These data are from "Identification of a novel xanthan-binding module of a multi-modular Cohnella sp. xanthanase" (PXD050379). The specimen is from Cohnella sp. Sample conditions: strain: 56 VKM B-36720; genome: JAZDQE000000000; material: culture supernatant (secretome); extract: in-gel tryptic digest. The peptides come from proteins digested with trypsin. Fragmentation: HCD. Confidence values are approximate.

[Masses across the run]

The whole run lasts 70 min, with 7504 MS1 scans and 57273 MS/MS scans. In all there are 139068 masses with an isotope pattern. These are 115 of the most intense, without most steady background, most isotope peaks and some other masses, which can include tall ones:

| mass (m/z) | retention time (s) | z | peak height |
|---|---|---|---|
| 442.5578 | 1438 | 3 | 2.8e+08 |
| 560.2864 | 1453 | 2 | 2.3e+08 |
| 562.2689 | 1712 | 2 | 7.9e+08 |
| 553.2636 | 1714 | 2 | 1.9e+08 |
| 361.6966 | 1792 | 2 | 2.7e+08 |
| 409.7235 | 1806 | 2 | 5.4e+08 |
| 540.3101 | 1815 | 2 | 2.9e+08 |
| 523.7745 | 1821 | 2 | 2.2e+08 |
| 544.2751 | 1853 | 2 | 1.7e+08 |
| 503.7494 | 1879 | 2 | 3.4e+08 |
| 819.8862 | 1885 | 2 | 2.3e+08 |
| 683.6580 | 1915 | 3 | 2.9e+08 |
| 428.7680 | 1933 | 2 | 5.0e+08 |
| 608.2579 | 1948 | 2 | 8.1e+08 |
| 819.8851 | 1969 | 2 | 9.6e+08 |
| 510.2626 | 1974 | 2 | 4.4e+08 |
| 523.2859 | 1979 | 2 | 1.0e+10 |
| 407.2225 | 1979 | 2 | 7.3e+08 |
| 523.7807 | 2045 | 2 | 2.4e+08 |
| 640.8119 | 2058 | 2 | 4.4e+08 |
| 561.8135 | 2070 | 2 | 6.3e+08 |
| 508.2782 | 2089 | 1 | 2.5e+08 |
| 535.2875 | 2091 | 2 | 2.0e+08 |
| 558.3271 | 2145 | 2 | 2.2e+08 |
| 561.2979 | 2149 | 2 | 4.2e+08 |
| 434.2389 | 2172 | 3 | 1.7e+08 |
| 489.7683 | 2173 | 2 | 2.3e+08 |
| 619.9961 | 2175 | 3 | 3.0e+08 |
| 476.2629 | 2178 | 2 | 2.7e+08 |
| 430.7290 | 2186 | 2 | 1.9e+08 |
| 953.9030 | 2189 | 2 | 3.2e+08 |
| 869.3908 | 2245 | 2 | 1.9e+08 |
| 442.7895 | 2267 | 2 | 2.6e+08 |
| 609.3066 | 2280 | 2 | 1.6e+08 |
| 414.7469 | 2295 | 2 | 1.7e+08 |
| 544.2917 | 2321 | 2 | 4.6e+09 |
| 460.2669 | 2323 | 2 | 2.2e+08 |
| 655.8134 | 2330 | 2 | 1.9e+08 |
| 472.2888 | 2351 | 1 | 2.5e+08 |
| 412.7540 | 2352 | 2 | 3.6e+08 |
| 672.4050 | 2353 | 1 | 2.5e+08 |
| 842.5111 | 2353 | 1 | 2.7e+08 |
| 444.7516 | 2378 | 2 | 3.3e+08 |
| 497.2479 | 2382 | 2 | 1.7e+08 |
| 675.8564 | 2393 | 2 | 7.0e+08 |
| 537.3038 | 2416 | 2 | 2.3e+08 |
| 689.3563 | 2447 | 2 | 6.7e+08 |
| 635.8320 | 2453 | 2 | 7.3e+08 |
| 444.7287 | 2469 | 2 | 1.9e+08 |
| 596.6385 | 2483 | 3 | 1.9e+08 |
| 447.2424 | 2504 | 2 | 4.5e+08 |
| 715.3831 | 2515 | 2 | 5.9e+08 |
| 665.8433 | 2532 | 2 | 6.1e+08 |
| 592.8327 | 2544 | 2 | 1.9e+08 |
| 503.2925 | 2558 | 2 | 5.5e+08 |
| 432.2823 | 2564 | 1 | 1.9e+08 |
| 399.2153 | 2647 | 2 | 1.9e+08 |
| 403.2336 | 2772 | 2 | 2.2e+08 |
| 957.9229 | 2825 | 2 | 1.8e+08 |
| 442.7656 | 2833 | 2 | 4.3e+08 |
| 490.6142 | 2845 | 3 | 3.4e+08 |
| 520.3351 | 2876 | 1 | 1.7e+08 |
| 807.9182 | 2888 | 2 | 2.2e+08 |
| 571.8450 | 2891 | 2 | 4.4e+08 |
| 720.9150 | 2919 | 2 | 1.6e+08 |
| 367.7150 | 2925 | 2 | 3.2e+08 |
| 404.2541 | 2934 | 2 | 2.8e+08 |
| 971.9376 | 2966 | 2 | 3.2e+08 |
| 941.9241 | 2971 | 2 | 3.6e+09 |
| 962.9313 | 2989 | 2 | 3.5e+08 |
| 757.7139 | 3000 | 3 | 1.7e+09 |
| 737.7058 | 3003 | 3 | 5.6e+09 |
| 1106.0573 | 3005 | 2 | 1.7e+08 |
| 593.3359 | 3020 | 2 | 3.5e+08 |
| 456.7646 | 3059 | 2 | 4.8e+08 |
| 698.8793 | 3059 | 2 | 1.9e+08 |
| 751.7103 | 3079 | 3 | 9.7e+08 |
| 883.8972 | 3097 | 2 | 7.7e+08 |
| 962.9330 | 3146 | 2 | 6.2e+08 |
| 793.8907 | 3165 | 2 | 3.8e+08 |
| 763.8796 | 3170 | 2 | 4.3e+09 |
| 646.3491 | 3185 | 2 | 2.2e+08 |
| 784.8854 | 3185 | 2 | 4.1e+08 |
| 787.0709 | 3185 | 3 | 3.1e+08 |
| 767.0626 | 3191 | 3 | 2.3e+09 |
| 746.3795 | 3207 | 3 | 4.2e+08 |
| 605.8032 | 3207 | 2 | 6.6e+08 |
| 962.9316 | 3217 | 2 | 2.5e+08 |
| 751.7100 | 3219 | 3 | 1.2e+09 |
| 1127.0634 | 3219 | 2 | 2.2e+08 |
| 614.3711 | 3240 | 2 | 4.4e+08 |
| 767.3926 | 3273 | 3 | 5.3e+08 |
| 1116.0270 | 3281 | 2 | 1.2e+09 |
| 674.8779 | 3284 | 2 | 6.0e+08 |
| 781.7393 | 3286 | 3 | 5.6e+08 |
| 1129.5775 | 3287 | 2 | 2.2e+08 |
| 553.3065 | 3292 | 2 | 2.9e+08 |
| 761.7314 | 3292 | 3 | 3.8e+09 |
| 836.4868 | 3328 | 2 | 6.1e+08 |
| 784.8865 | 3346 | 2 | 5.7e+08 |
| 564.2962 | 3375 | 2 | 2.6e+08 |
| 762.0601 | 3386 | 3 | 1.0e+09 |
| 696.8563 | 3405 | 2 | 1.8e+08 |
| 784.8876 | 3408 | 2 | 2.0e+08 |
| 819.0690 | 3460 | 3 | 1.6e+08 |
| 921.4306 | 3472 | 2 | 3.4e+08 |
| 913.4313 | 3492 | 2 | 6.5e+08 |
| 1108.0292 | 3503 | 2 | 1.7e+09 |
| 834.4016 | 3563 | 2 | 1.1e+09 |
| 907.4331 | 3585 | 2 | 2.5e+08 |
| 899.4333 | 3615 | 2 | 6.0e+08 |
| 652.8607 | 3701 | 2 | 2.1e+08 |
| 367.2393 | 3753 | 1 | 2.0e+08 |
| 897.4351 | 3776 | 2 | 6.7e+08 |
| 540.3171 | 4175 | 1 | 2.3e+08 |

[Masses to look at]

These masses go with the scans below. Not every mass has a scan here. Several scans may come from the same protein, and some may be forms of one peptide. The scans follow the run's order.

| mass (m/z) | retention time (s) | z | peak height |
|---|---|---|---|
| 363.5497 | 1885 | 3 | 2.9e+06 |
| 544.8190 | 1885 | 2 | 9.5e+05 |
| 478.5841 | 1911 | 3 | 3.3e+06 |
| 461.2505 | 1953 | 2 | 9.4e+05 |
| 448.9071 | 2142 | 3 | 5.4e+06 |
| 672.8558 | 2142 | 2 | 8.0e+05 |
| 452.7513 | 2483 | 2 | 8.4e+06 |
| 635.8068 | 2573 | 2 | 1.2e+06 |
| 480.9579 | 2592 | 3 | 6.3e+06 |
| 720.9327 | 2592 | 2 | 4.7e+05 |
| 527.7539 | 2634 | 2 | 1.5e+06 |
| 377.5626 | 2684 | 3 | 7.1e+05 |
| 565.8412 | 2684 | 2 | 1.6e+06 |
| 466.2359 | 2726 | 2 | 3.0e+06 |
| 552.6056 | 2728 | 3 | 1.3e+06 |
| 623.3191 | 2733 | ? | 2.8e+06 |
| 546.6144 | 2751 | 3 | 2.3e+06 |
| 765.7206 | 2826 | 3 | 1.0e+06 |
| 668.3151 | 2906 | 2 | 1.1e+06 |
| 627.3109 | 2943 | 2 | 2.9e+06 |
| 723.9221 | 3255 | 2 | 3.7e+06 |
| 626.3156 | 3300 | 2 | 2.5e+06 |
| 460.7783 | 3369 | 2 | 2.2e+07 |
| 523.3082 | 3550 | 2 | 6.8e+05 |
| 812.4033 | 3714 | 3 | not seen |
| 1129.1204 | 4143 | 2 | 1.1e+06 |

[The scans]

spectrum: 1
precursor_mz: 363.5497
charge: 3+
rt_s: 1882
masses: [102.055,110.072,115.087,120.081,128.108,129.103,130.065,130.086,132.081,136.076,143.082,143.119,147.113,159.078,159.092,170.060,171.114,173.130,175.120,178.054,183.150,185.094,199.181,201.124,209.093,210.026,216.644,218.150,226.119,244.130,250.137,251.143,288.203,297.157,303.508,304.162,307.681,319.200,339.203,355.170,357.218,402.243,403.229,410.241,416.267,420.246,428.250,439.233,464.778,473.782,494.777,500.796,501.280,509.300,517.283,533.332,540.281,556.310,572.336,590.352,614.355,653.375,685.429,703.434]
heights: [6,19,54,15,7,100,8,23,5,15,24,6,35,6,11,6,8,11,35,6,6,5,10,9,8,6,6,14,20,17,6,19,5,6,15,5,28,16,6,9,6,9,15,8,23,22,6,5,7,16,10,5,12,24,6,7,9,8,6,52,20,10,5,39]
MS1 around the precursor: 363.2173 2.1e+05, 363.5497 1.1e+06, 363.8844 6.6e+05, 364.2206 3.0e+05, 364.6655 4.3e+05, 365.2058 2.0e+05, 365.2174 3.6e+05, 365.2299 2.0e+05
Peptide: AADKLGLTTAK
Probability correct: 0.99
Runners-up: none
From: Phosphoglucosamine mutase (glmM, A0ABT6T9H8, Cohnella hashimotonis)
Fragment assignments: 147.113 -> y(1) | 218.150 -> y(2) | 319.200 -> y(3) | 420.246 -> y(4) | 533.332 -> y(5) | 590.352 -> y(6) | 703.434 -> y(7) | 416.267 -> y(8)^2 | 473.782 -> y(9)^2 | 509.300 -> y(10)^2 | 143.082 -> b(2) | 556.310 -> b(6) | 129.103 -> y(1)-18 | 130.086 -> y(1)-17 | 201.124 -> y(2)-17 | 572.336 -> y(6)-18 | 685.429 -> y(7)-18 | 464.778 -> y(9)-18^2 | 185.094 -> b(4)-17^2 | 115.087 -> a(2) | 143.119 -> int(LG-28) | 171.114 -> int(LG) | 244.130 -> int(DK) | 428.250 -> int(ADKL)

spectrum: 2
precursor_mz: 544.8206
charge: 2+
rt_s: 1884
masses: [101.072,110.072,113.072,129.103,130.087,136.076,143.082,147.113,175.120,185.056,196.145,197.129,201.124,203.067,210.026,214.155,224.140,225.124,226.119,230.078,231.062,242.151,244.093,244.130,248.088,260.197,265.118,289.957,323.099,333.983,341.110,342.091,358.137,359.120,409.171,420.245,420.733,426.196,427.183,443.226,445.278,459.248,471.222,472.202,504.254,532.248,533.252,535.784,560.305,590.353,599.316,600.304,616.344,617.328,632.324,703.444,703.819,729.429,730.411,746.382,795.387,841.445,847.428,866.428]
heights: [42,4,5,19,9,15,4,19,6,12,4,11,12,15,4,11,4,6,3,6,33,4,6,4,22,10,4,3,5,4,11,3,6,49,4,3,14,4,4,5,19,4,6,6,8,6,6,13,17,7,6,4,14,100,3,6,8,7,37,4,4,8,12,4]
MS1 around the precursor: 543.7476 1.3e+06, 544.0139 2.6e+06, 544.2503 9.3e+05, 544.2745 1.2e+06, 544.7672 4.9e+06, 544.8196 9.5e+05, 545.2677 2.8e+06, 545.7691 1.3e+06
Same neutral mass as scan 1, at another charge and at about the same time. The peaks in common include that scan's b(2), y(1), y(4), y(6) and y(7).
Peptide: AADKLGLTTAK
Probability correct: 0.90
Runners-up: none
From: Phosphoglucosamine mutase (glmM, A0ABT6T9H8, Cohnella hashimotonis)
Fragment assignments: 147.113 -> y(1) | 420.245 -> y(4) | 590.353 -> y(6) | 703.444 -> y(7) | 143.082 -> b(2) | 129.103 -> y(1)-18 | 130.087 -> y(1)-17 | 201.124 -> y(2)-17

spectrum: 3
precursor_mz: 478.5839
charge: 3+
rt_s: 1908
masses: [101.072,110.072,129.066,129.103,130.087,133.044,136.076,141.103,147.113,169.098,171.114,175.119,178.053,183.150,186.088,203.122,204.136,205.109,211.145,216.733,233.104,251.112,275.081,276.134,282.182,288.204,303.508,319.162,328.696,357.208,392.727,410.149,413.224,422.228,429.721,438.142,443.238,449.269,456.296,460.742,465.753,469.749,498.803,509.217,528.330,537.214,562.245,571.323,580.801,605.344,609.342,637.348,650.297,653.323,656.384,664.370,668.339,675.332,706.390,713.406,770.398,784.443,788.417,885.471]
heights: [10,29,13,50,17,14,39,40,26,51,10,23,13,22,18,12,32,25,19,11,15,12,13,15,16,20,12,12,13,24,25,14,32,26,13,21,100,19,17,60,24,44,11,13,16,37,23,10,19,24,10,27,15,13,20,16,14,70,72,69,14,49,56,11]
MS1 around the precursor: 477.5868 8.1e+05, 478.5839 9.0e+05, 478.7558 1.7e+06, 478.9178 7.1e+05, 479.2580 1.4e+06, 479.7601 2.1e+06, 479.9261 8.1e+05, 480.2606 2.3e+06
Peptide: C[Carbamidomethyl]GGYVLAGGAQRPK
Probability correct: 0.99
Runners-up: none
From: Phosphoglucosamine mutase (glmM, A0ABT6T9H8, Cohnella hashimotonis)
Fragment assignments: 147.113 -> y(1) | 528.330 -> y(4) | 656.384 -> y(6) | 328.696 -> y(6)^2 | 713.406 -> y(7) | 357.208 -> y(7)^2 | 784.443 -> y(8) | 392.727 -> y(8)^2 | 449.269 -> y(9)^2 | 498.803 -> y(10)^2 | 637.348 -> y(13)^2 | 275.081 -> b(3) | 438.142 -> b(4) | 537.214 -> b(5) | 650.297 -> b(6) | 129.103 -> y(1)-18 | 130.087 -> y(1)-17 | 133.044 -> a(1) | 410.149 -> a(4) | 509.217 -> a(5) | 186.088 -> int(AGG) | 413.224 -> int(GAQR) | 101.072 -> imm Q | 136.076 -> imm Y

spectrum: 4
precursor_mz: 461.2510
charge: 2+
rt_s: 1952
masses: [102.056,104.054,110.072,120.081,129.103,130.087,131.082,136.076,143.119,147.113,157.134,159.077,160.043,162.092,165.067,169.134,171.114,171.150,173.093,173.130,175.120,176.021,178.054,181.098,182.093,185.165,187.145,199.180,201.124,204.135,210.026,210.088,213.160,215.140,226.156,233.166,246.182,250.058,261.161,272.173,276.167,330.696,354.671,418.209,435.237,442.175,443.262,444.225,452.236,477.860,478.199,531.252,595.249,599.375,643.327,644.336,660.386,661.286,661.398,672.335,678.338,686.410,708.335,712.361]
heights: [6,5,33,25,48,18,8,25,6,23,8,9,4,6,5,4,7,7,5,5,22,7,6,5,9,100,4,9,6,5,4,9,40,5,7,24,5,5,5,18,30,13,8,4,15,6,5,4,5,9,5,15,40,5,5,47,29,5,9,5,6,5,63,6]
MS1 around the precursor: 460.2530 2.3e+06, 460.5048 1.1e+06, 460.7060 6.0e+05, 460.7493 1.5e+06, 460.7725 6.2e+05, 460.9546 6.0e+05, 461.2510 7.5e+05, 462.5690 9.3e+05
Peptide: VLIGM[Oxidation]DTR with an M+1 precursor
Probability correct: 0.95
Runners-up: none
From: a variant or close relative of Phosphoglucosamine mutase (glmM, A0ABT6T9H8, Cohnella hashimotonis)
Fragment assignments: 175.120 -> y(1) | 276.167 -> y(2) | 595.249 -> y(5) | 708.335 -> y(6) | 354.671 -> y(6)^2 | 213.160 -> b(2) | 531.252 -> y(5)-64 | 644.336 -> y(6)-64 | 185.165 -> a(2) | 452.236 -> parent-17^2 | 104.054 -> imm M

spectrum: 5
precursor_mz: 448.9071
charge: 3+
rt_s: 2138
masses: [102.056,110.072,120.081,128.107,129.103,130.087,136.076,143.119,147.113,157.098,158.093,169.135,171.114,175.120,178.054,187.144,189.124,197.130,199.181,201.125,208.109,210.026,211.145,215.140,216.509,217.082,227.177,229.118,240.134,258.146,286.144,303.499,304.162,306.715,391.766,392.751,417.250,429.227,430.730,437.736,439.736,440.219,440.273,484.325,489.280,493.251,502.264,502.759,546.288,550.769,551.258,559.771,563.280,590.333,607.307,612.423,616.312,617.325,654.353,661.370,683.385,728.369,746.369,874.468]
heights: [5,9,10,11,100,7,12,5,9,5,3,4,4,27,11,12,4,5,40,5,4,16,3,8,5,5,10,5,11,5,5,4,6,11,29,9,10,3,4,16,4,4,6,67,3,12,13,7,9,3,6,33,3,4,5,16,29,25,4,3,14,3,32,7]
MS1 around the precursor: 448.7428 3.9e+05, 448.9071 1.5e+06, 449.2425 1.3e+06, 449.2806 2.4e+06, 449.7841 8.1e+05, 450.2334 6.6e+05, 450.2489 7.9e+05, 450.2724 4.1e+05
Peptide: LLDEKEAEIER
Probability correct: 0.99
Runners-up: none
From: Phosphoglucosamine mutase (glmM, A0ABT6T9H8, Cohnella hashimotonis)
Fragment assignments: 175.120 -> y(1) | 304.162 -> y(2) | 417.250 -> y(3) | 546.288 -> y(4) | 617.325 -> y(5) | 746.369 -> y(6) | 874.468 -> y(7) | 437.736 -> y(7)^2 | 502.264 -> y(8)^2 | 559.771 -> y(9)^2 | 616.312 -> y(10)^2 | 227.177 -> b(2) | 158.093 -> y(1)-17 | 429.227 -> y(7)-17^2 | 493.251 -> y(8)-18^2 | 550.769 -> y(9)-18^2 | 551.258 -> y(9)-17^2 | 607.307 -> y(10)-18^2 | 199.181 -> a(2) | 102.056 -> imm E

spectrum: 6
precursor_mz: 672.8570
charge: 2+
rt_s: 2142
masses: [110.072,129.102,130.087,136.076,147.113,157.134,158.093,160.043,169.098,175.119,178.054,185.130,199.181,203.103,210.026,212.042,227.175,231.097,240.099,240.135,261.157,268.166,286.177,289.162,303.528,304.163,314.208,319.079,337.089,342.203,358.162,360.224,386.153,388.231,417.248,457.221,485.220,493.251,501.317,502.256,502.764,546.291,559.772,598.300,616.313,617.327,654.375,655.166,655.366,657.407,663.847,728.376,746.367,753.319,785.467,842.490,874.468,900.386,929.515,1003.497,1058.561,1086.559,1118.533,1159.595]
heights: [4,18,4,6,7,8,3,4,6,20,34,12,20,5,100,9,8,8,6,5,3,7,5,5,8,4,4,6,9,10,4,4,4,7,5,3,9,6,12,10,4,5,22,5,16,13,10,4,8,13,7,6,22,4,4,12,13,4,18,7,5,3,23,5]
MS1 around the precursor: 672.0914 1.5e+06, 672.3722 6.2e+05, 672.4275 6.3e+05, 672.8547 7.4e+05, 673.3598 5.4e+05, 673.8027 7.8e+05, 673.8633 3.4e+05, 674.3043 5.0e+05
The same neutral mass as scan 5, at another charge and at about the same time. Recurring here: that scan's y(3), y(4), y(5), y(6), y(7), y(8)^2, y(9)^2 and y(10)^2.
Peptide: LLDEKEAEIER
Probability correct: 0.99
Runners-up: none
From: Phosphoglucosamine mutase (glmM, A0ABT6T9H8, Cohnella hashimotonis)
Fragment assignments: 175.119 -> y(1) | 304.163 -> y(2) | 417.248 -> y(3) | 546.291 -> y(4) | 617.327 -> y(5) | 746.367 -> y(6) | 874.468 -> y(7) | 1003.497 -> y(8) | 502.256 -> y(8)^2 | 1118.533 -> y(9) | 559.772 -> y(9)^2 | 616.313 -> y(10)^2 | 227.175 -> b(2) | 342.203 -> b(3) | 728.376 -> b(6) | 158.093 -> y(1)-17 | 493.251 -> y(8)-18^2 | 199.181 -> a(2) | 314.208 -> a(3) | 663.847 -> parent-18^2 | 358.162 -> int(LDE)

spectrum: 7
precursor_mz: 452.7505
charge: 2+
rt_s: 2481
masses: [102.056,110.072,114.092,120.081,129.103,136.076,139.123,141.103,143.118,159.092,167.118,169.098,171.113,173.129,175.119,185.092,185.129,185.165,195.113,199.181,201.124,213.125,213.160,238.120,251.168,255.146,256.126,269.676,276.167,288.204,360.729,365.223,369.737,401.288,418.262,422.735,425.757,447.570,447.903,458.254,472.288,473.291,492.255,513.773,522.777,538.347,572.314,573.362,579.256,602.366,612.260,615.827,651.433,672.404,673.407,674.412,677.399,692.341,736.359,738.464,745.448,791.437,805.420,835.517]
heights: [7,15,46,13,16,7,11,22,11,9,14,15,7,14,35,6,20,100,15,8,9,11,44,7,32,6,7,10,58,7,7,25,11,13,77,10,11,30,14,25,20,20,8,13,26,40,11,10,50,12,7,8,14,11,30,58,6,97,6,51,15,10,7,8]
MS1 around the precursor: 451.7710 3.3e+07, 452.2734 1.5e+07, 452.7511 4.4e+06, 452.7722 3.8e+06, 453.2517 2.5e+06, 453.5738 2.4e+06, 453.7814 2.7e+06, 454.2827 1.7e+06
Peptide: VLIGMDTR
Probability correct: 0.85
Runners-up: none
From: a variant or close relative of Phosphoglucosamine mutase (glmM, A0ABT6T9H8, Cohnella hashimotonis)
Fragment assignments: 175.119 -> y(1) | 276.167 -> y(2) | 579.256 -> y(5) | 692.341 -> y(6) | 805.420 -> y(7) | 213.160 -> b(2) | 185.165 -> a(2)

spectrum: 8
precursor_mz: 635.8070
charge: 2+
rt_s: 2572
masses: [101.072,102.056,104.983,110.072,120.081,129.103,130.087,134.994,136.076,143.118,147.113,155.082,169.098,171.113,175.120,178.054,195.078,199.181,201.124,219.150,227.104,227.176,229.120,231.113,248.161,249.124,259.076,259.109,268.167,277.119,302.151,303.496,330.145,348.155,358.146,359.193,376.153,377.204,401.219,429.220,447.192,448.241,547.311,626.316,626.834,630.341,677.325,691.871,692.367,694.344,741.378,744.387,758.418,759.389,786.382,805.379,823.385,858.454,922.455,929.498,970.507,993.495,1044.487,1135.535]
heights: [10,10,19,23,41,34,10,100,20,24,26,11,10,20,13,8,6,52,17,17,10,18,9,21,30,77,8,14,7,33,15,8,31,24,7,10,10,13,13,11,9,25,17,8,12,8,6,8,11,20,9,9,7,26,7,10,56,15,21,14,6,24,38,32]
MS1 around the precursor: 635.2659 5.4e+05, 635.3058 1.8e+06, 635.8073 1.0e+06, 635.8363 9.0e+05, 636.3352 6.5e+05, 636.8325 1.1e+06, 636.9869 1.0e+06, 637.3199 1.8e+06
Peptide: EFAVEM[Oxidation]VAETK with an M+1 precursor
Probability correct: 0.99
Runners-up: none
From: Spore coat protein E (DFP98_10965, A0A3D9JTR2, Cohnella phaseoli)
Fragment assignments: 147.113 -> y(1) | 248.161 -> y(2) | 377.204 -> y(3) | 448.241 -> y(4) | 547.311 -> y(5) | 694.344 -> y(6) | 823.385 -> y(7) | 922.455 -> y(8) | 993.495 -> y(9) | 277.119 -> b(2) | 348.155 -> b(3) | 129.103 -> y(1)-18 | 130.087 -> y(1)-17 | 359.193 -> y(3)-18 | 677.325 -> y(6)-17 | 759.389 -> y(7)-64 | 805.379 -> y(7)-18 | 858.454 -> y(8)-64 | 929.498 -> y(9)-64 | 259.109 -> b(2)-18 | 330.145 -> b(3)-18 | 102.056 -> a(1) | 249.124 -> a(2) | 143.118 -> int(AV-28) | 171.113 -> int(AV) | 201.124 -> int(VE-28) | 229.120 -> int(VE) | 358.146 -> int(VEM[Oxidation]-18) | 376.153 -> int(VEM[Oxidation]) | 447.192 -> int(AVEM[Oxidation]) | 120.081 -> imm F

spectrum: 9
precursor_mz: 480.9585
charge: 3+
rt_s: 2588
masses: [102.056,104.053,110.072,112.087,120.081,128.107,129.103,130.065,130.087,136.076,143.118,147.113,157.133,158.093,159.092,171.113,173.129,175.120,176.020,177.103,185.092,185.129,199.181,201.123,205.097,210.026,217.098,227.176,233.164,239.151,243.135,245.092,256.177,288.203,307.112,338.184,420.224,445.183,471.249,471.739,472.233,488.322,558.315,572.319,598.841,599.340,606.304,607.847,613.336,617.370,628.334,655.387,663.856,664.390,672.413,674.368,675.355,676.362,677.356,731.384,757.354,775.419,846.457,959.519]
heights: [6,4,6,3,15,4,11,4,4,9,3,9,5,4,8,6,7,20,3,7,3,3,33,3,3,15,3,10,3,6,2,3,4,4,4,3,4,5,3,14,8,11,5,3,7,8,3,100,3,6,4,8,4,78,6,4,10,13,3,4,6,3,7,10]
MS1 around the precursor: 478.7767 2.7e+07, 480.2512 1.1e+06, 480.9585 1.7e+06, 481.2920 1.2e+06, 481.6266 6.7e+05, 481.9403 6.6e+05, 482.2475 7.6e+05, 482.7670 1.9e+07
Peptide: ILVRPSGTESLIR
Probability correct: 0.99
Runners-up: none
From: Phosphoglucosamine mutase (glmM, A0ABT6T9H8, Cohnella hashimotonis)
Fragment assignments: 175.120 -> y(1) | 288.203 -> y(2) | 488.322 -> y(4) | 617.370 -> y(5) | 959.519 -> y(9) | 558.315 -> y(10)^2 | 607.847 -> y(11)^2 | 664.390 -> y(12)^2 | 227.176 -> b(2) | 158.093 -> y(1)-17 | 598.841 -> y(11)-18^2 | 655.387 -> y(12)-18^2 | 233.164 -> b(4)-17^2 | 199.181 -> a(2) | 173.129 -> int(SL-28) | 185.092 -> int(PS) | 201.123 -> int(SL) | 256.177 -> int(VR) | 102.056 -> imm E | 112.087 -> imm R-17 | 599.340 -> y(11)-18^2 iso1

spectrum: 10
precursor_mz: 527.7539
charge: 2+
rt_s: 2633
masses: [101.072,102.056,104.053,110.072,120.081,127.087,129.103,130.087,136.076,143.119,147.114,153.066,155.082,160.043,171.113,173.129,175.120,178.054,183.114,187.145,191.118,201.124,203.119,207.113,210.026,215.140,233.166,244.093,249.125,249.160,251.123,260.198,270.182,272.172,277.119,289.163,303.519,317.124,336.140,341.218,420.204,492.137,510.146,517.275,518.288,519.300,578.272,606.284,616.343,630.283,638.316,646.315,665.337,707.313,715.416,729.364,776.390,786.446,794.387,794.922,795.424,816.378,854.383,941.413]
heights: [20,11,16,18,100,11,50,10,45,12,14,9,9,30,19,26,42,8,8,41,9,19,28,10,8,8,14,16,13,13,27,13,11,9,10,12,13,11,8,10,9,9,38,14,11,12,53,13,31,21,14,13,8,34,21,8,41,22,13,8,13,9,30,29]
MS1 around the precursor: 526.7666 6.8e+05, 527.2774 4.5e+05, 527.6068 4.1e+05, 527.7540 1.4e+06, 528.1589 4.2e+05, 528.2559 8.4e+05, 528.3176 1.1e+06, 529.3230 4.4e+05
Peptide: LSFESAMNR
Probability correct: 0.99
Runners-up: none
From: Aspartate carbamoyltransferase (pyrB, A0ABT6TPK4, Cohnella hashimotonis)
Fragment assignments: 175.120 -> y(1) | 289.163 -> y(2) | 420.204 -> y(3) | 578.272 -> y(5) | 707.313 -> y(6) | 854.383 -> y(7) | 941.413 -> y(8) | 201.124 -> b(2) | 183.114 -> b(2)-18 | 173.129 -> a(2) | 102.056 -> imm E | 104.053 -> imm M | 120.081 -> imm F

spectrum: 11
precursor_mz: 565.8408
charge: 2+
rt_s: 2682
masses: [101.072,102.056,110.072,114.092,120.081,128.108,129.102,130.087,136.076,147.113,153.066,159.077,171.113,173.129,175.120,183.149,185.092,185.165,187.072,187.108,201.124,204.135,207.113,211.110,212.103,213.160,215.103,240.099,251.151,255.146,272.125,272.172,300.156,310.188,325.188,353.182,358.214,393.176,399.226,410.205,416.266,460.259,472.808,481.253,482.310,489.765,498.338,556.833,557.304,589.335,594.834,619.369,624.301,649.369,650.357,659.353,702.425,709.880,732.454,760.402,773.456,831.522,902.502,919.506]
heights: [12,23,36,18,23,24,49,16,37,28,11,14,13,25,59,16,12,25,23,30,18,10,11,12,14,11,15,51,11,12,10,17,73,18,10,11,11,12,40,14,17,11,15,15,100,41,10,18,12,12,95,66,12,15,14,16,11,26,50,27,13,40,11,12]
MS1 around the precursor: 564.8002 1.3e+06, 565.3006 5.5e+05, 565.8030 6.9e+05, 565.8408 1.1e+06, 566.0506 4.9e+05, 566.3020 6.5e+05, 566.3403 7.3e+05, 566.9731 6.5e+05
Peptide: DAIVLHPLPR
Probability correct: 0.99
Runners-up: none
From: Aspartate carbamoyltransferase (pyrB, A0ABT6TPK4, Cohnella hashimotonis)
Fragment assignments: 175.120 -> y(1) | 272.172 -> y(2) | 482.310 -> y(4) | 619.369 -> y(5) | 310.188 -> y(5)^2 | 732.454 -> y(6) | 831.522 -> y(7) | 416.266 -> y(7)^2 | 472.808 -> y(8)^2 | 187.072 -> b(2) | 300.156 -> b(3) | 399.226 -> b(4) | 649.369 -> b(6) | 325.188 -> b(6)^2 | 255.146 -> y(2)-17 | 358.214 -> y(6)-17^2 | 159.077 -> a(2) | 556.833 -> parent-18^2 | 185.165 -> int(IV-28) | 213.160 -> int(IV) | 251.151 -> int(LH) | 110.072 -> imm H

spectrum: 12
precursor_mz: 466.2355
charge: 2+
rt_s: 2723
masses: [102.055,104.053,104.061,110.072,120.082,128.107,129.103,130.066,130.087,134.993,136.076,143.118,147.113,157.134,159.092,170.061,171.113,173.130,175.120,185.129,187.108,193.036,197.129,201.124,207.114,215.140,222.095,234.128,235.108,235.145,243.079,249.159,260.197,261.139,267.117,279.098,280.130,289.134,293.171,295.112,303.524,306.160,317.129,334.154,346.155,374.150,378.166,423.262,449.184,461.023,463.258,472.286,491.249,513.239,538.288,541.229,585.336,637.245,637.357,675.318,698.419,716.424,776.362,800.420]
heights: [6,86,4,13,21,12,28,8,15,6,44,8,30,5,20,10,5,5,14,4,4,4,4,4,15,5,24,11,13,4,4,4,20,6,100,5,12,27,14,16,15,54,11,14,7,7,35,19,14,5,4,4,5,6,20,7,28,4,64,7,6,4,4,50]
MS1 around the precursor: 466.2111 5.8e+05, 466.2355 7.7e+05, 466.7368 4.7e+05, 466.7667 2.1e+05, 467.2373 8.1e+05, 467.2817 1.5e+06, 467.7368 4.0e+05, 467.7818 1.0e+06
Peptide: MYVDYLK
Probability correct: 0.99
Runners-up: none
From: Phosphoglucosamine mutase (glmM, A0ABT6T9H8, Cohnella hashimotonis)
Fragment assignments: 147.113 -> y(1) | 260.197 -> y(2) | 423.262 -> y(3) | 538.288 -> y(4) | 637.357 -> y(5) | 800.420 -> y(6) | 295.112 -> b(2) | 129.103 -> y(1)-18 | 130.087 -> y(1)-17 | 267.117 -> a(2) | 279.098 -> int(DY) | 378.166 -> int(YVD) | 491.249 -> int(VDYL) | 541.229 -> int(YVDY) | 104.053 -> imm M | 136.076 -> imm Y

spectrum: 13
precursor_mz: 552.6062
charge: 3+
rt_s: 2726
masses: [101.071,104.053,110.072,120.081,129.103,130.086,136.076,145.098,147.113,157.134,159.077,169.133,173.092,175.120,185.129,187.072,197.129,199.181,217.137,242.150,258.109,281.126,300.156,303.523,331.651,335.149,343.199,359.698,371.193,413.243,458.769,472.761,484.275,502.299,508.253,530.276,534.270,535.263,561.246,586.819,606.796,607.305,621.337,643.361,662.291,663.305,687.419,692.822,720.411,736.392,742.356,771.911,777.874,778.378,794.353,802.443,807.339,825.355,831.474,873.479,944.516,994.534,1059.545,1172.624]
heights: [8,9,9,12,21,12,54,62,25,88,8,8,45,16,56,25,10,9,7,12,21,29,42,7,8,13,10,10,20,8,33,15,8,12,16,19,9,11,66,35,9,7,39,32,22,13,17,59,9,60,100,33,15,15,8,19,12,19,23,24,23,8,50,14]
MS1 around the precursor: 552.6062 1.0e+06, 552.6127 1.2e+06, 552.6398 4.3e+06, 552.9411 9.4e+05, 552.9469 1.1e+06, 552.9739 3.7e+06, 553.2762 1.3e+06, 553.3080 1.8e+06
Peptide: TAVGDRYVMEEMVR
Probability correct: 0.99
Runners-up: none
From: Phosphoglucosamine mutase (glmM, A0ABT6T9H8, Cohnella hashimotonis)
Fragment assignments: 175.120 -> y(1) | 534.270 -> y(4) | 663.305 -> y(5) | 794.353 -> y(6) | 606.796 -> y(9)^2 | 692.822 -> y(11)^2 | 742.356 -> y(12)^2 | 777.874 -> y(13)^2 | 173.092 -> b(2) | 145.098 -> a(2) | 104.053 -> imm M | 136.076 -> imm Y | 778.378 -> y(13)^2 iso1

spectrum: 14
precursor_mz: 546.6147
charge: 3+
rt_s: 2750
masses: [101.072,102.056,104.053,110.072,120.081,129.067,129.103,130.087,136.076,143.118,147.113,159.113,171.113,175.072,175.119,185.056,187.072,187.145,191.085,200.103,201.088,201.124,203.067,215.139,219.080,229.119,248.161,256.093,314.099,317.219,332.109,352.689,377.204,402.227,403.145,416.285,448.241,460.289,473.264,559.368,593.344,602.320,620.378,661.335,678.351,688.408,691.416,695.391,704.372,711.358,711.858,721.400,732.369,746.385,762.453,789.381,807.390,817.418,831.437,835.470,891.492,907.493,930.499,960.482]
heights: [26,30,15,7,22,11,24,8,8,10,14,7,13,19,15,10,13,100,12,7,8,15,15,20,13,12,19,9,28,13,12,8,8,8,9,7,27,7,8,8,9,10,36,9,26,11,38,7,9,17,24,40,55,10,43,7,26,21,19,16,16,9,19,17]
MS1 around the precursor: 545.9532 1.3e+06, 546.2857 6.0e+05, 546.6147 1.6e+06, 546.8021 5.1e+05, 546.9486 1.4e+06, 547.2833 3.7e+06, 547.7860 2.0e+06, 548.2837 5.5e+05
Peptide: VEREFAVEMVAETK
Probability correct: 0.99
Runners-up: none
From: Spore coat protein E (DFP98_10965, A0A3D9JTR2, Cohnella phaseoli)
Fragment assignments: 147.113 -> y(1) | 248.161 -> y(2) | 377.204 -> y(3) | 448.241 -> y(4) | 678.351 -> y(6) | 807.390 -> y(7) | 229.119 -> b(2) | 661.335 -> b(5) | 732.369 -> b(6) | 831.437 -> b(7) | 960.482 -> b(8) | 129.103 -> y(1)-18 | 130.087 -> y(1)-17 | 789.381 -> y(7)-18 | 201.124 -> a(2) | 704.372 -> a(6) | 102.056 -> imm E | 104.053 -> imm M | 120.081 -> imm F

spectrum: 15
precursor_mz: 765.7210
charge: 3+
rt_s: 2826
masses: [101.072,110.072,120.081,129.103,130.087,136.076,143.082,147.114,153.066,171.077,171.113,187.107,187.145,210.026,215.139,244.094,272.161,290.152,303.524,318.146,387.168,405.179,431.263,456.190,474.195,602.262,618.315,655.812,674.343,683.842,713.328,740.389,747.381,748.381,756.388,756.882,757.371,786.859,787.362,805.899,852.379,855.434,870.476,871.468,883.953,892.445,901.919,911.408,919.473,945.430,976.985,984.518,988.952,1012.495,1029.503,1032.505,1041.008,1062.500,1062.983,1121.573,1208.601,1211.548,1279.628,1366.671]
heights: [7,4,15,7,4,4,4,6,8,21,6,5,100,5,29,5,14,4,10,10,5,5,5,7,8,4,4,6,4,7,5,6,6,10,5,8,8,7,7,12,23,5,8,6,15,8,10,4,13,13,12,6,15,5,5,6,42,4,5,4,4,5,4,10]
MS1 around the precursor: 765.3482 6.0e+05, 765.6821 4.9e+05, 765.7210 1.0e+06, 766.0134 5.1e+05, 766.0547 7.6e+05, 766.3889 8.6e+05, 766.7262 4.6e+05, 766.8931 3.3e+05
Peptide: TLGADAGVMISASHNPVQDNGIK
Probability correct: 0.99
Runners-up: none
From: Phosphoglucosamine mutase (glmM, A0ABT6T9H8, Cohnella hashimotonis)
Fragment assignments: 147.114 -> y(1) | 431.263 -> y(4) | 674.343 -> y(6) | 870.476 -> y(8) | 984.518 -> y(9) | 1121.573 -> y(10) | 1208.601 -> y(11) | 1279.628 -> y(12) | 1366.671 -> y(13) | 683.842 -> y(13)^2 | 740.389 -> y(14)^2 | 805.899 -> y(15)^2 | 855.434 -> y(16)^2 | 883.953 -> y(17)^2 | 919.473 -> y(18)^2 | 976.985 -> y(19)^2 | 1012.495 -> y(20)^2 | 1041.008 -> y(21)^2 | 215.139 -> b(2) | 272.161 -> b(3) | 129.103 -> y(1)-18 | 130.087 -> y(1)-17 | 756.388 -> y(7)-17 | 1032.505 -> y(21)-17^2 | 187.145 -> a(2) | 171.113 -> int(LG) | 244.094 -> int(QD) | 101.072 -> imm Q | 110.072 -> imm H

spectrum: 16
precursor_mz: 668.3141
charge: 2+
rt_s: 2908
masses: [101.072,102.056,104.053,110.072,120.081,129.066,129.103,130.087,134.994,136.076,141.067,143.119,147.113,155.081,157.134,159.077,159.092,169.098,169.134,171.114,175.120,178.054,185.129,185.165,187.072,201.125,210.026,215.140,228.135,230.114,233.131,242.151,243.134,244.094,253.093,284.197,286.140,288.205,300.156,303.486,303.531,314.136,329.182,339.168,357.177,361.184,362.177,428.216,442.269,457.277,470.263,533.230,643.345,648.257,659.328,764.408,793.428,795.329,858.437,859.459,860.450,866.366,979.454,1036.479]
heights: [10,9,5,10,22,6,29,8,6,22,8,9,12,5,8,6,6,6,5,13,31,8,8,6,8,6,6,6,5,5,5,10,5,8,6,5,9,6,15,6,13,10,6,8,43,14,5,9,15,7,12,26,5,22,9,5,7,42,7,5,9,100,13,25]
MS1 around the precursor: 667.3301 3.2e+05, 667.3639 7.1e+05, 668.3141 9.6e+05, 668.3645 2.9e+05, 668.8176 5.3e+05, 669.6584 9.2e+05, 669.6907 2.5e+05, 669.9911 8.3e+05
Peptide: ADLGLAFDGDADR
Probability correct: 0.99
Runners-up: none
From: Phosphoglucosamine mutase (glmM, A0ABT6T9H8, Cohnella hashimotonis)
Fragment assignments: 175.120 -> y(1) | 361.184 -> y(3) | 533.230 -> y(5) | 648.257 -> y(6) | 795.329 -> y(7) | 866.366 -> y(8) | 979.454 -> y(9) | 1036.479 -> y(10) | 187.072 -> b(2) | 300.156 -> b(3) | 357.177 -> b(4) | 470.263 -> b(5) | 339.168 -> b(4)-18 | 159.077 -> a(2) | 329.182 -> a(4) | 442.269 -> a(5) | 143.119 -> int(LG-28) | 157.134 -> int(LA-28) | 171.114 -> int(LG) | 185.129 -> int(LA) | 242.151 -> int(GLA) | 244.094 -> int(GDA) | 284.197 -> int(LGL) | 286.140 -> int(DLG) | 120.081 -> imm F

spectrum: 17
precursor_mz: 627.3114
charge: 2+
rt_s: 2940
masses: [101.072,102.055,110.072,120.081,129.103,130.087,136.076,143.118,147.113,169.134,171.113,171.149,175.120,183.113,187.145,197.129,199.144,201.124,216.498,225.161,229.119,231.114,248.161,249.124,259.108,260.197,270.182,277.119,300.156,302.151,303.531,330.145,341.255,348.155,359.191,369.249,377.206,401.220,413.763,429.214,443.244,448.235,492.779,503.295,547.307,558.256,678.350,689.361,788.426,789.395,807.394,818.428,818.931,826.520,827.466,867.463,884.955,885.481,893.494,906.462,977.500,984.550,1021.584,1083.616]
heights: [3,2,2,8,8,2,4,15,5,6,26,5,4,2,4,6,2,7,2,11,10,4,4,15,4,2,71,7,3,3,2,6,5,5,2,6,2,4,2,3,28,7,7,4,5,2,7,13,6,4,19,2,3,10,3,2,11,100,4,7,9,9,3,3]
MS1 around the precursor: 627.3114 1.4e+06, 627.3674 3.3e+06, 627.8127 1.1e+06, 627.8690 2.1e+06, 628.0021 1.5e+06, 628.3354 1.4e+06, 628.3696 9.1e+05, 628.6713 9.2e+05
Relative to scan 14, this peptide measures about 384.21 Da lighter. Recurring here: scan 14's y(1), y(2), y(3), y(6) and y(7). Shifted by that mass: scan 14's b(5) to 277.119 (b(2) here), b(6) to 348.155 (b(3) here).
Peptide: EFAVEMVAETK
Probability correct: 0.99
Runners-up: none
From: Spore coat protein E (DFP98_10965, A0A3D9JTR2, Cohnella phaseoli)
Fragment assignments: 147.113 -> y(1) | 248.161 -> y(2) | 377.206 -> y(3) | 547.307 -> y(5) | 678.350 -> y(6) | 807.394 -> y(7) | 906.462 -> y(8) | 977.500 -> y(9) | 277.119 -> b(2) | 348.155 -> b(3) | 129.103 -> y(1)-18 | 130.087 -> y(1)-17 | 359.191 -> y(3)-18 | 259.108 -> b(2)-18 | 330.145 -> b(3)-18 | 429.214 -> b(4)-18 | 558.256 -> b(5)-18 | 102.055 -> a(1) | 249.124 -> a(2) | 300.156 -> int(AVE) | 120.081 -> imm F

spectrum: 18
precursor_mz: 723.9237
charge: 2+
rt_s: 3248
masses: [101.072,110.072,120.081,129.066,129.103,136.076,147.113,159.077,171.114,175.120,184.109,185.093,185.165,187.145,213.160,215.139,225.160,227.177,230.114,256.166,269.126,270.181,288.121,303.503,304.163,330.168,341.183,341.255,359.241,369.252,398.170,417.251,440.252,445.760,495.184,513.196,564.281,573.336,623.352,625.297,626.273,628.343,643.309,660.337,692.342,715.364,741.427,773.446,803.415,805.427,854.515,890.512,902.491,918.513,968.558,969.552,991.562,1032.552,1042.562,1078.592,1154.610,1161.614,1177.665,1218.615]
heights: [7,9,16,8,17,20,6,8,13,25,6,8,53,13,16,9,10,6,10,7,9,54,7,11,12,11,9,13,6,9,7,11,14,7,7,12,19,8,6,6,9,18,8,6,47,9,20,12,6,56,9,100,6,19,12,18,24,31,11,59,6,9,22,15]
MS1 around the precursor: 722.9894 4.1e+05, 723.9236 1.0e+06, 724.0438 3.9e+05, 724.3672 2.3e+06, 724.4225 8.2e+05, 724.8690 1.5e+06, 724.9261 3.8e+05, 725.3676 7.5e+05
Peptide: LGVVSTPAVAYLTR
Probability correct: 0.99
Runners-up: none
From: Phosphoglucosamine mutase (glmM, A0ABT6T9H8, Cohnella hashimotonis)
Fragment assignments: 175.120 -> y(1) | 623.352 -> y(5) | 890.512 -> y(8) | 445.760 -> y(8)^2 | 991.562 -> y(9) | 1078.592 -> y(10) | 1177.665 -> y(11) | 171.114 -> b(2) | 270.181 -> b(3) | 369.252 -> b(4) | 341.255 -> a(4) | 256.166 -> int(GVV) | 136.076 -> imm Y

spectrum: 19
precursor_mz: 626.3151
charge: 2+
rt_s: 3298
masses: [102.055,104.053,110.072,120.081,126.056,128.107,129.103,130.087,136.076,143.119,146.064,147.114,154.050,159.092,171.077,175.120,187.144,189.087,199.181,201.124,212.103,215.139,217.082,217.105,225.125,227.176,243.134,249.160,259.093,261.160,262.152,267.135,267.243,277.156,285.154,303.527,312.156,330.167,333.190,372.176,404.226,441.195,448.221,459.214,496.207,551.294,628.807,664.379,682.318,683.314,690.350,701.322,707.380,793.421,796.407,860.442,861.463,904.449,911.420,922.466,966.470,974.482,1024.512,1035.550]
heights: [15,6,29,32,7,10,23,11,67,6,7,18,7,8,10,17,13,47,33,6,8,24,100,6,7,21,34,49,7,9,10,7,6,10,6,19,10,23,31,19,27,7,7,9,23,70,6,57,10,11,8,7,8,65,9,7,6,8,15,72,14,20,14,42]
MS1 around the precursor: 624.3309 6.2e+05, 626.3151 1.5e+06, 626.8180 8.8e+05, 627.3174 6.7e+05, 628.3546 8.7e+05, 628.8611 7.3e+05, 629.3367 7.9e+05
Peptide: SELEELFAASR
Probability correct: 0.99
Runners-up: none
From: Aspartate carbamoyltransferase (pyrB, A0ABT6TPK4, Cohnella hashimotonis)
Fragment assignments: 175.120 -> y(1) | 262.152 -> y(2) | 333.190 -> y(3) | 404.226 -> y(4) | 551.294 -> y(5) | 664.379 -> y(6) | 793.421 -> y(7) | 922.466 -> y(8) | 1035.550 -> y(9) | 217.082 -> b(2) | 330.167 -> b(3) | 459.214 -> b(4) | 904.449 -> y(8)-18 | 312.156 -> b(3)-18 | 441.195 -> b(4)-18 | 189.087 -> a(2) | 215.139 -> int(EL-28) | 225.125 -> int(EL-18) | 243.134 -> int(EL) | 259.093 -> int(EE) | 261.160 -> int(LF) | 372.176 -> int(ELE) | 102.055 -> imm E | 120.081 -> imm F

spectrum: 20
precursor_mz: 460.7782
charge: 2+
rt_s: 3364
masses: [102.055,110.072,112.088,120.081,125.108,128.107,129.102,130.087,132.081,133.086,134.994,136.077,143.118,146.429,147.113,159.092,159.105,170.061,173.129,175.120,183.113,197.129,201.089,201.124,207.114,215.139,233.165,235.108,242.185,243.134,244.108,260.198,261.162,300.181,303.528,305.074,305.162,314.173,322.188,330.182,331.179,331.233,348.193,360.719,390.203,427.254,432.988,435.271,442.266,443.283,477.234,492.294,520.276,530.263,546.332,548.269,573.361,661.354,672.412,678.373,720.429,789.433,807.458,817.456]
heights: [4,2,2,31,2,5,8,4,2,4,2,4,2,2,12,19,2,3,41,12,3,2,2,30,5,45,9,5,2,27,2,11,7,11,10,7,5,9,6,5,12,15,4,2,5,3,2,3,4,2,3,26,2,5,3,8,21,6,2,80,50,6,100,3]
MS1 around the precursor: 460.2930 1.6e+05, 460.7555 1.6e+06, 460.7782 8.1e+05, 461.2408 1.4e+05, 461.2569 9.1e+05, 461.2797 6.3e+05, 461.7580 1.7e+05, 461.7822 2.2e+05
Peptide: ISFAEILK
Probability correct: 0.99
Runners-up: none
From: S-layer family protein (DFP98_11051, A0A3D9JS13, Cohnella phaseoli)
Fragment assignments: 147.113 -> y(1) | 260.198 -> y(2) | 573.361 -> y(5) | 720.429 -> y(6) | 360.719 -> y(6)^2 | 807.458 -> y(7) | 201.124 -> b(2) | 348.193 -> b(3) | 548.269 -> b(5) | 661.354 -> b(6) | 129.102 -> y(1)-18 | 130.087 -> y(1)-17 | 242.185 -> y(2)-18 | 183.113 -> b(2)-18 | 330.182 -> b(3)-18 | 530.263 -> b(5)-18 | 173.129 -> a(2) | 520.276 -> a(5) | 201.089 -> int(AE) | 207.114 -> int(SF-28) | 215.139 -> int(EI-28) | 235.108 -> int(SF) | 243.134 -> int(EI) | 314.173 -> int(AEI) | 427.254 -> int(AEIL) | 102.055 -> imm E | 120.081 -> imm F

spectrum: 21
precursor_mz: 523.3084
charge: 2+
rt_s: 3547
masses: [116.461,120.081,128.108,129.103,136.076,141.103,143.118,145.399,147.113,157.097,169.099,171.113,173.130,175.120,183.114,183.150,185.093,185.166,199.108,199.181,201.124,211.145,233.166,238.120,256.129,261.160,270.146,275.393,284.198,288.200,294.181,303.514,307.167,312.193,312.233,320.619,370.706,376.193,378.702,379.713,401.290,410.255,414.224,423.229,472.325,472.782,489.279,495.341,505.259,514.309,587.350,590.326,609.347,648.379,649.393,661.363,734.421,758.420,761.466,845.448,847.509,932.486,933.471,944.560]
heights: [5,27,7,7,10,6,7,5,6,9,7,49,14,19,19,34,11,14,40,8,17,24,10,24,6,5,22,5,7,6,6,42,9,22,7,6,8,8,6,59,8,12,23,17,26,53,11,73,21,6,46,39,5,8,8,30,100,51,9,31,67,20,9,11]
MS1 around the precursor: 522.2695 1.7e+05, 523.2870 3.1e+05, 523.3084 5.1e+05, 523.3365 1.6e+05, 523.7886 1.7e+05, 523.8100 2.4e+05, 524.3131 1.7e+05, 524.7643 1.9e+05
Peptide: TPLFDALLR
Probability correct: 0.99
Runners-up: none
From: Aminotransferase class V-fold PLP-dependent enzyme (KB449_16020, A0ABT6TI26, Cohnella hashimotonis)
Fragment assignments: 175.120 -> y(1) | 288.200 -> y(2) | 401.290 -> y(3) | 472.325 -> y(4) | 587.350 -> y(5) | 294.181 -> y(5)^2 | 734.421 -> y(6) | 847.509 -> y(7) | 944.560 -> y(8) | 472.782 -> y(8)^2 | 199.108 -> b(2) | 312.193 -> b(3) | 758.420 -> b(7) | 171.113 -> a(2) | 284.198 -> a(3) | 514.309 -> parent-18^2 | 183.150 -> int(PL-28) | 211.145 -> int(PL) | 233.166 -> int(LF-28) | 261.160 -> int(LF) | 120.081 -> imm F
Probably mixed in: LSSPATLNSR, charge 2, m/z 523.29; its peaks: 201.124 -> b(2) | 376.193 -> y(3) | 489.279 -> y(4) | 590.326 -> y(5) | 661.363 -> y(6) | 845.448 -> y(8) | 932.486 -> y(9)

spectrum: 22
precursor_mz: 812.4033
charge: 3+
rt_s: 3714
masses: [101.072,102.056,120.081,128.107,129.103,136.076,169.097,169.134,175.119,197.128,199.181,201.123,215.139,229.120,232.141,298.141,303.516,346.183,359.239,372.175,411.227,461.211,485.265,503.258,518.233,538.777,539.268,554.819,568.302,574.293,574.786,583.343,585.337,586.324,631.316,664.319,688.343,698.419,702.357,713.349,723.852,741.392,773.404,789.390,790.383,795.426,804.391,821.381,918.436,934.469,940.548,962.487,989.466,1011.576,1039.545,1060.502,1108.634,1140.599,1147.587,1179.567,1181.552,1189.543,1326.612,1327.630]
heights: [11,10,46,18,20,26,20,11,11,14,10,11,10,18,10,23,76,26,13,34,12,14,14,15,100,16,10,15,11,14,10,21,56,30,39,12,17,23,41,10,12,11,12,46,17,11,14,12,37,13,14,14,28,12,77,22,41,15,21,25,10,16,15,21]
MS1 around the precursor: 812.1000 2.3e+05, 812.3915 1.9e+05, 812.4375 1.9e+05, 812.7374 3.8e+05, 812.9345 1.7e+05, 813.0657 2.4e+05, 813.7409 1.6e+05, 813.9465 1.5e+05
Peptide: SKYD[Methyl]GNAAIAAAVEAAESALGDNGR
Probability correct: 0.70
Runners-up: SK[Methyl]YDGNAAIAAAVEAAESALGDNGR (prob. 0.20)
The peaks do not settle the modification site.
From: Phosphoglucosamine mutase (glmM, A0ABT6T9H8, Cohnella hashimotonis)
Fragment assignments, taking the likeliest candidate: 175.119 -> y(1) | 232.141 -> y(2) | 346.183 -> y(3) | 461.211 -> y(4) | 518.233 -> y(5) | 631.316 -> y(6) | 702.357 -> y(7) | 789.390 -> y(8) | 918.436 -> y(9) | 989.466 -> y(10) | 1060.502 -> y(11) | 1189.543 -> y(12) | 821.381 -> b(8) | 934.469 -> b(9) | 503.258 -> b(10)^2 | 538.777 -> b(11)^2 | 1147.587 -> b(12) | 574.293 -> b(12)^2 | 688.343 -> b(14)^2 | 102.056 -> imm E | 136.076 -> imm Y

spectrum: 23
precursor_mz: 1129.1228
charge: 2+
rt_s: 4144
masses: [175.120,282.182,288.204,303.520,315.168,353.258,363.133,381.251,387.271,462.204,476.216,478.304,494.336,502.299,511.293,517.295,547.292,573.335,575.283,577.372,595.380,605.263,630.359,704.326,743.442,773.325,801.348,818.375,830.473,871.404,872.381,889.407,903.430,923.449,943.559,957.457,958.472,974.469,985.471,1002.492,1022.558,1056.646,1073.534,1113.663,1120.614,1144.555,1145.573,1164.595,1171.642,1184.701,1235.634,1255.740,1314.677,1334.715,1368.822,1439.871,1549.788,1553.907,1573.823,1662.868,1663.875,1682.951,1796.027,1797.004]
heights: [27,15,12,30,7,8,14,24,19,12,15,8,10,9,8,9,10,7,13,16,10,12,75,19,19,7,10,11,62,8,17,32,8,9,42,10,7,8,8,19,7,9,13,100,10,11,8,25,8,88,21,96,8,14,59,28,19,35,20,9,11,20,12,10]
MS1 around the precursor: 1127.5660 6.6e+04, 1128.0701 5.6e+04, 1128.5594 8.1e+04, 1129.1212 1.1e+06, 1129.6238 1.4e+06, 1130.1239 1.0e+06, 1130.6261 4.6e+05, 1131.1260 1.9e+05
Peptide: VSGAM[Oxidation]LENALAAGLLSIGADVIR
Probability correct: 0.99
Runners-up: none
From: Phosphoglucosamine mutase (glmM, A0ABT6T9H8, Cohnella hashimotonis)
Fragment assignments: 175.120 -> y(1) | 288.204 -> y(2) | 387.271 -> y(3) | 502.299 -> y(4) | 573.335 -> y(5) | 630.359 -> y(6) | 743.442 -> y(7) | 830.473 -> y(8) | 943.559 -> y(9) | 1056.646 -> y(10) | 1113.663 -> y(11) | 1184.701 -> y(12) | 1255.740 -> y(13) | 1368.822 -> y(14) | 1439.871 -> y(15) | 1553.907 -> y(16) | 1682.951 -> y(17) | 1796.027 -> y(18) | 315.168 -> b(4) | 462.204 -> b(5) | 575.283 -> b(6) | 704.326 -> b(7) | 818.375 -> b(8) | 889.407 -> b(9) | 1002.492 -> b(10) | 1073.534 -> b(11) | 1144.555 -> b(12) | 1314.677 -> b(14) | 801.348 -> b(8)-17 | 871.404 -> b(9)-18 | 872.381 -> b(9)-17 | 985.471 -> b(10)-17 | 547.292 -> a(6) | 1120.614 -> parent-17^2 | 363.133 -> int(SGAM[Oxidation])

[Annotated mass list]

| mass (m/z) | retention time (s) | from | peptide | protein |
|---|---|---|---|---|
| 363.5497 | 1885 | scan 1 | AADKLGLTTAK | glmM |
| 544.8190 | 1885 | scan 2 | AADKLGLTTAK | glmM |
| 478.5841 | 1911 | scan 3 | C[Carbamidomethyl]GGYVLAGGAQRPK | glmM |
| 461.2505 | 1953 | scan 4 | VLIGM[Oxidation]DTR with an M+1 precursor | a variant or close relative of glmM |
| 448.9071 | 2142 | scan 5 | LLDEKEAEIER | glmM |
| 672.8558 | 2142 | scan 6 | LLDEKEAEIER | glmM |
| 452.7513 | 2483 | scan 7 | VLIGMDTR | a variant or close relative of glmM |
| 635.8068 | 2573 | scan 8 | EFAVEM[Oxidation]VAETK with an M+1 precursor | Spore coat protein E (A0A3D9JTR2) |
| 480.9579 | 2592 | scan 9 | ILVRPSGTESLIR | glmM |
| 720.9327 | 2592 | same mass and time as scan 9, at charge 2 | ILVRPSGTESLIR | glmM |
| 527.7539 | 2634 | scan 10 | LSFESAMNR | pyrB |
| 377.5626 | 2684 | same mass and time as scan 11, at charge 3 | DAIVLHPLPR | pyrB |
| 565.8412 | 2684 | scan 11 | DAIVLHPLPR | pyrB |
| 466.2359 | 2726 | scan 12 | MYVDYLK | glmM |
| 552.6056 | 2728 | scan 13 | TAVGDRYVMEEMVR | glmM |
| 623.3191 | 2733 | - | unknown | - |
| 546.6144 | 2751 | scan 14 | VEREFAVEMVAETK | Spore coat protein E (A0A3D9JTR2) |
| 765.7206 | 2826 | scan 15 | TLGADAGVMISASHNPVQDNGIK | glmM |
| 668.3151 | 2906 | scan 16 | ADLGLAFDGDADR | glmM |
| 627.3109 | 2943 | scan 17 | EFAVEMVAETK | Spore coat protein E (A0A3D9JTR2) |
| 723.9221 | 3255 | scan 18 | LGVVSTPAVAYLTR | glmM |
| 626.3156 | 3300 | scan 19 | SELEELFAASR | pyrB |
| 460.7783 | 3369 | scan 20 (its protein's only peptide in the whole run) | ISFAEILK | S-layer family protein (A0A3D9JS13) (rests on one peptide) |
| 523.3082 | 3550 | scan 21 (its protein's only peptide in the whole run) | TPLFDALLR | Aminotransferase class V-fold PLP-dependent enzyme (A0ABT6TI26) (rests on one peptide) |
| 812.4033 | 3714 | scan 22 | SKYD[Methyl]GNAAIAAAVEAAESALGDNGR (site uncertain) | glmM |
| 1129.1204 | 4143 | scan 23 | VSGAM[Oxidation]LENALAAGLLSIGADVIR | glmM |

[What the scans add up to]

- Scans 1, 2, 3, 4, 5, 6, 7, 9, 12, 13, 15, 16, 18, 22 and 23: 12 peptides of Phosphoglucosamine mutase (glmM, A0ABT6T9H8, Cohnella hashimotonis) or of its close relatives.
- Scans 8, 14 and 17: 2 peptides of Spore coat protein E (DFP98_10965, A0A3D9JTR2, Cohnella phaseoli). These scans cover residues 135-148 of its 187 residues.
- Scans 10, 11 and 19: 3 peptides of Aspartate carbamoyltransferase (pyrB, A0ABT6TPK4, Cohnella hashimotonis). These scans cover residues 19-29, 61-69 and 264-273 of its 311 residues.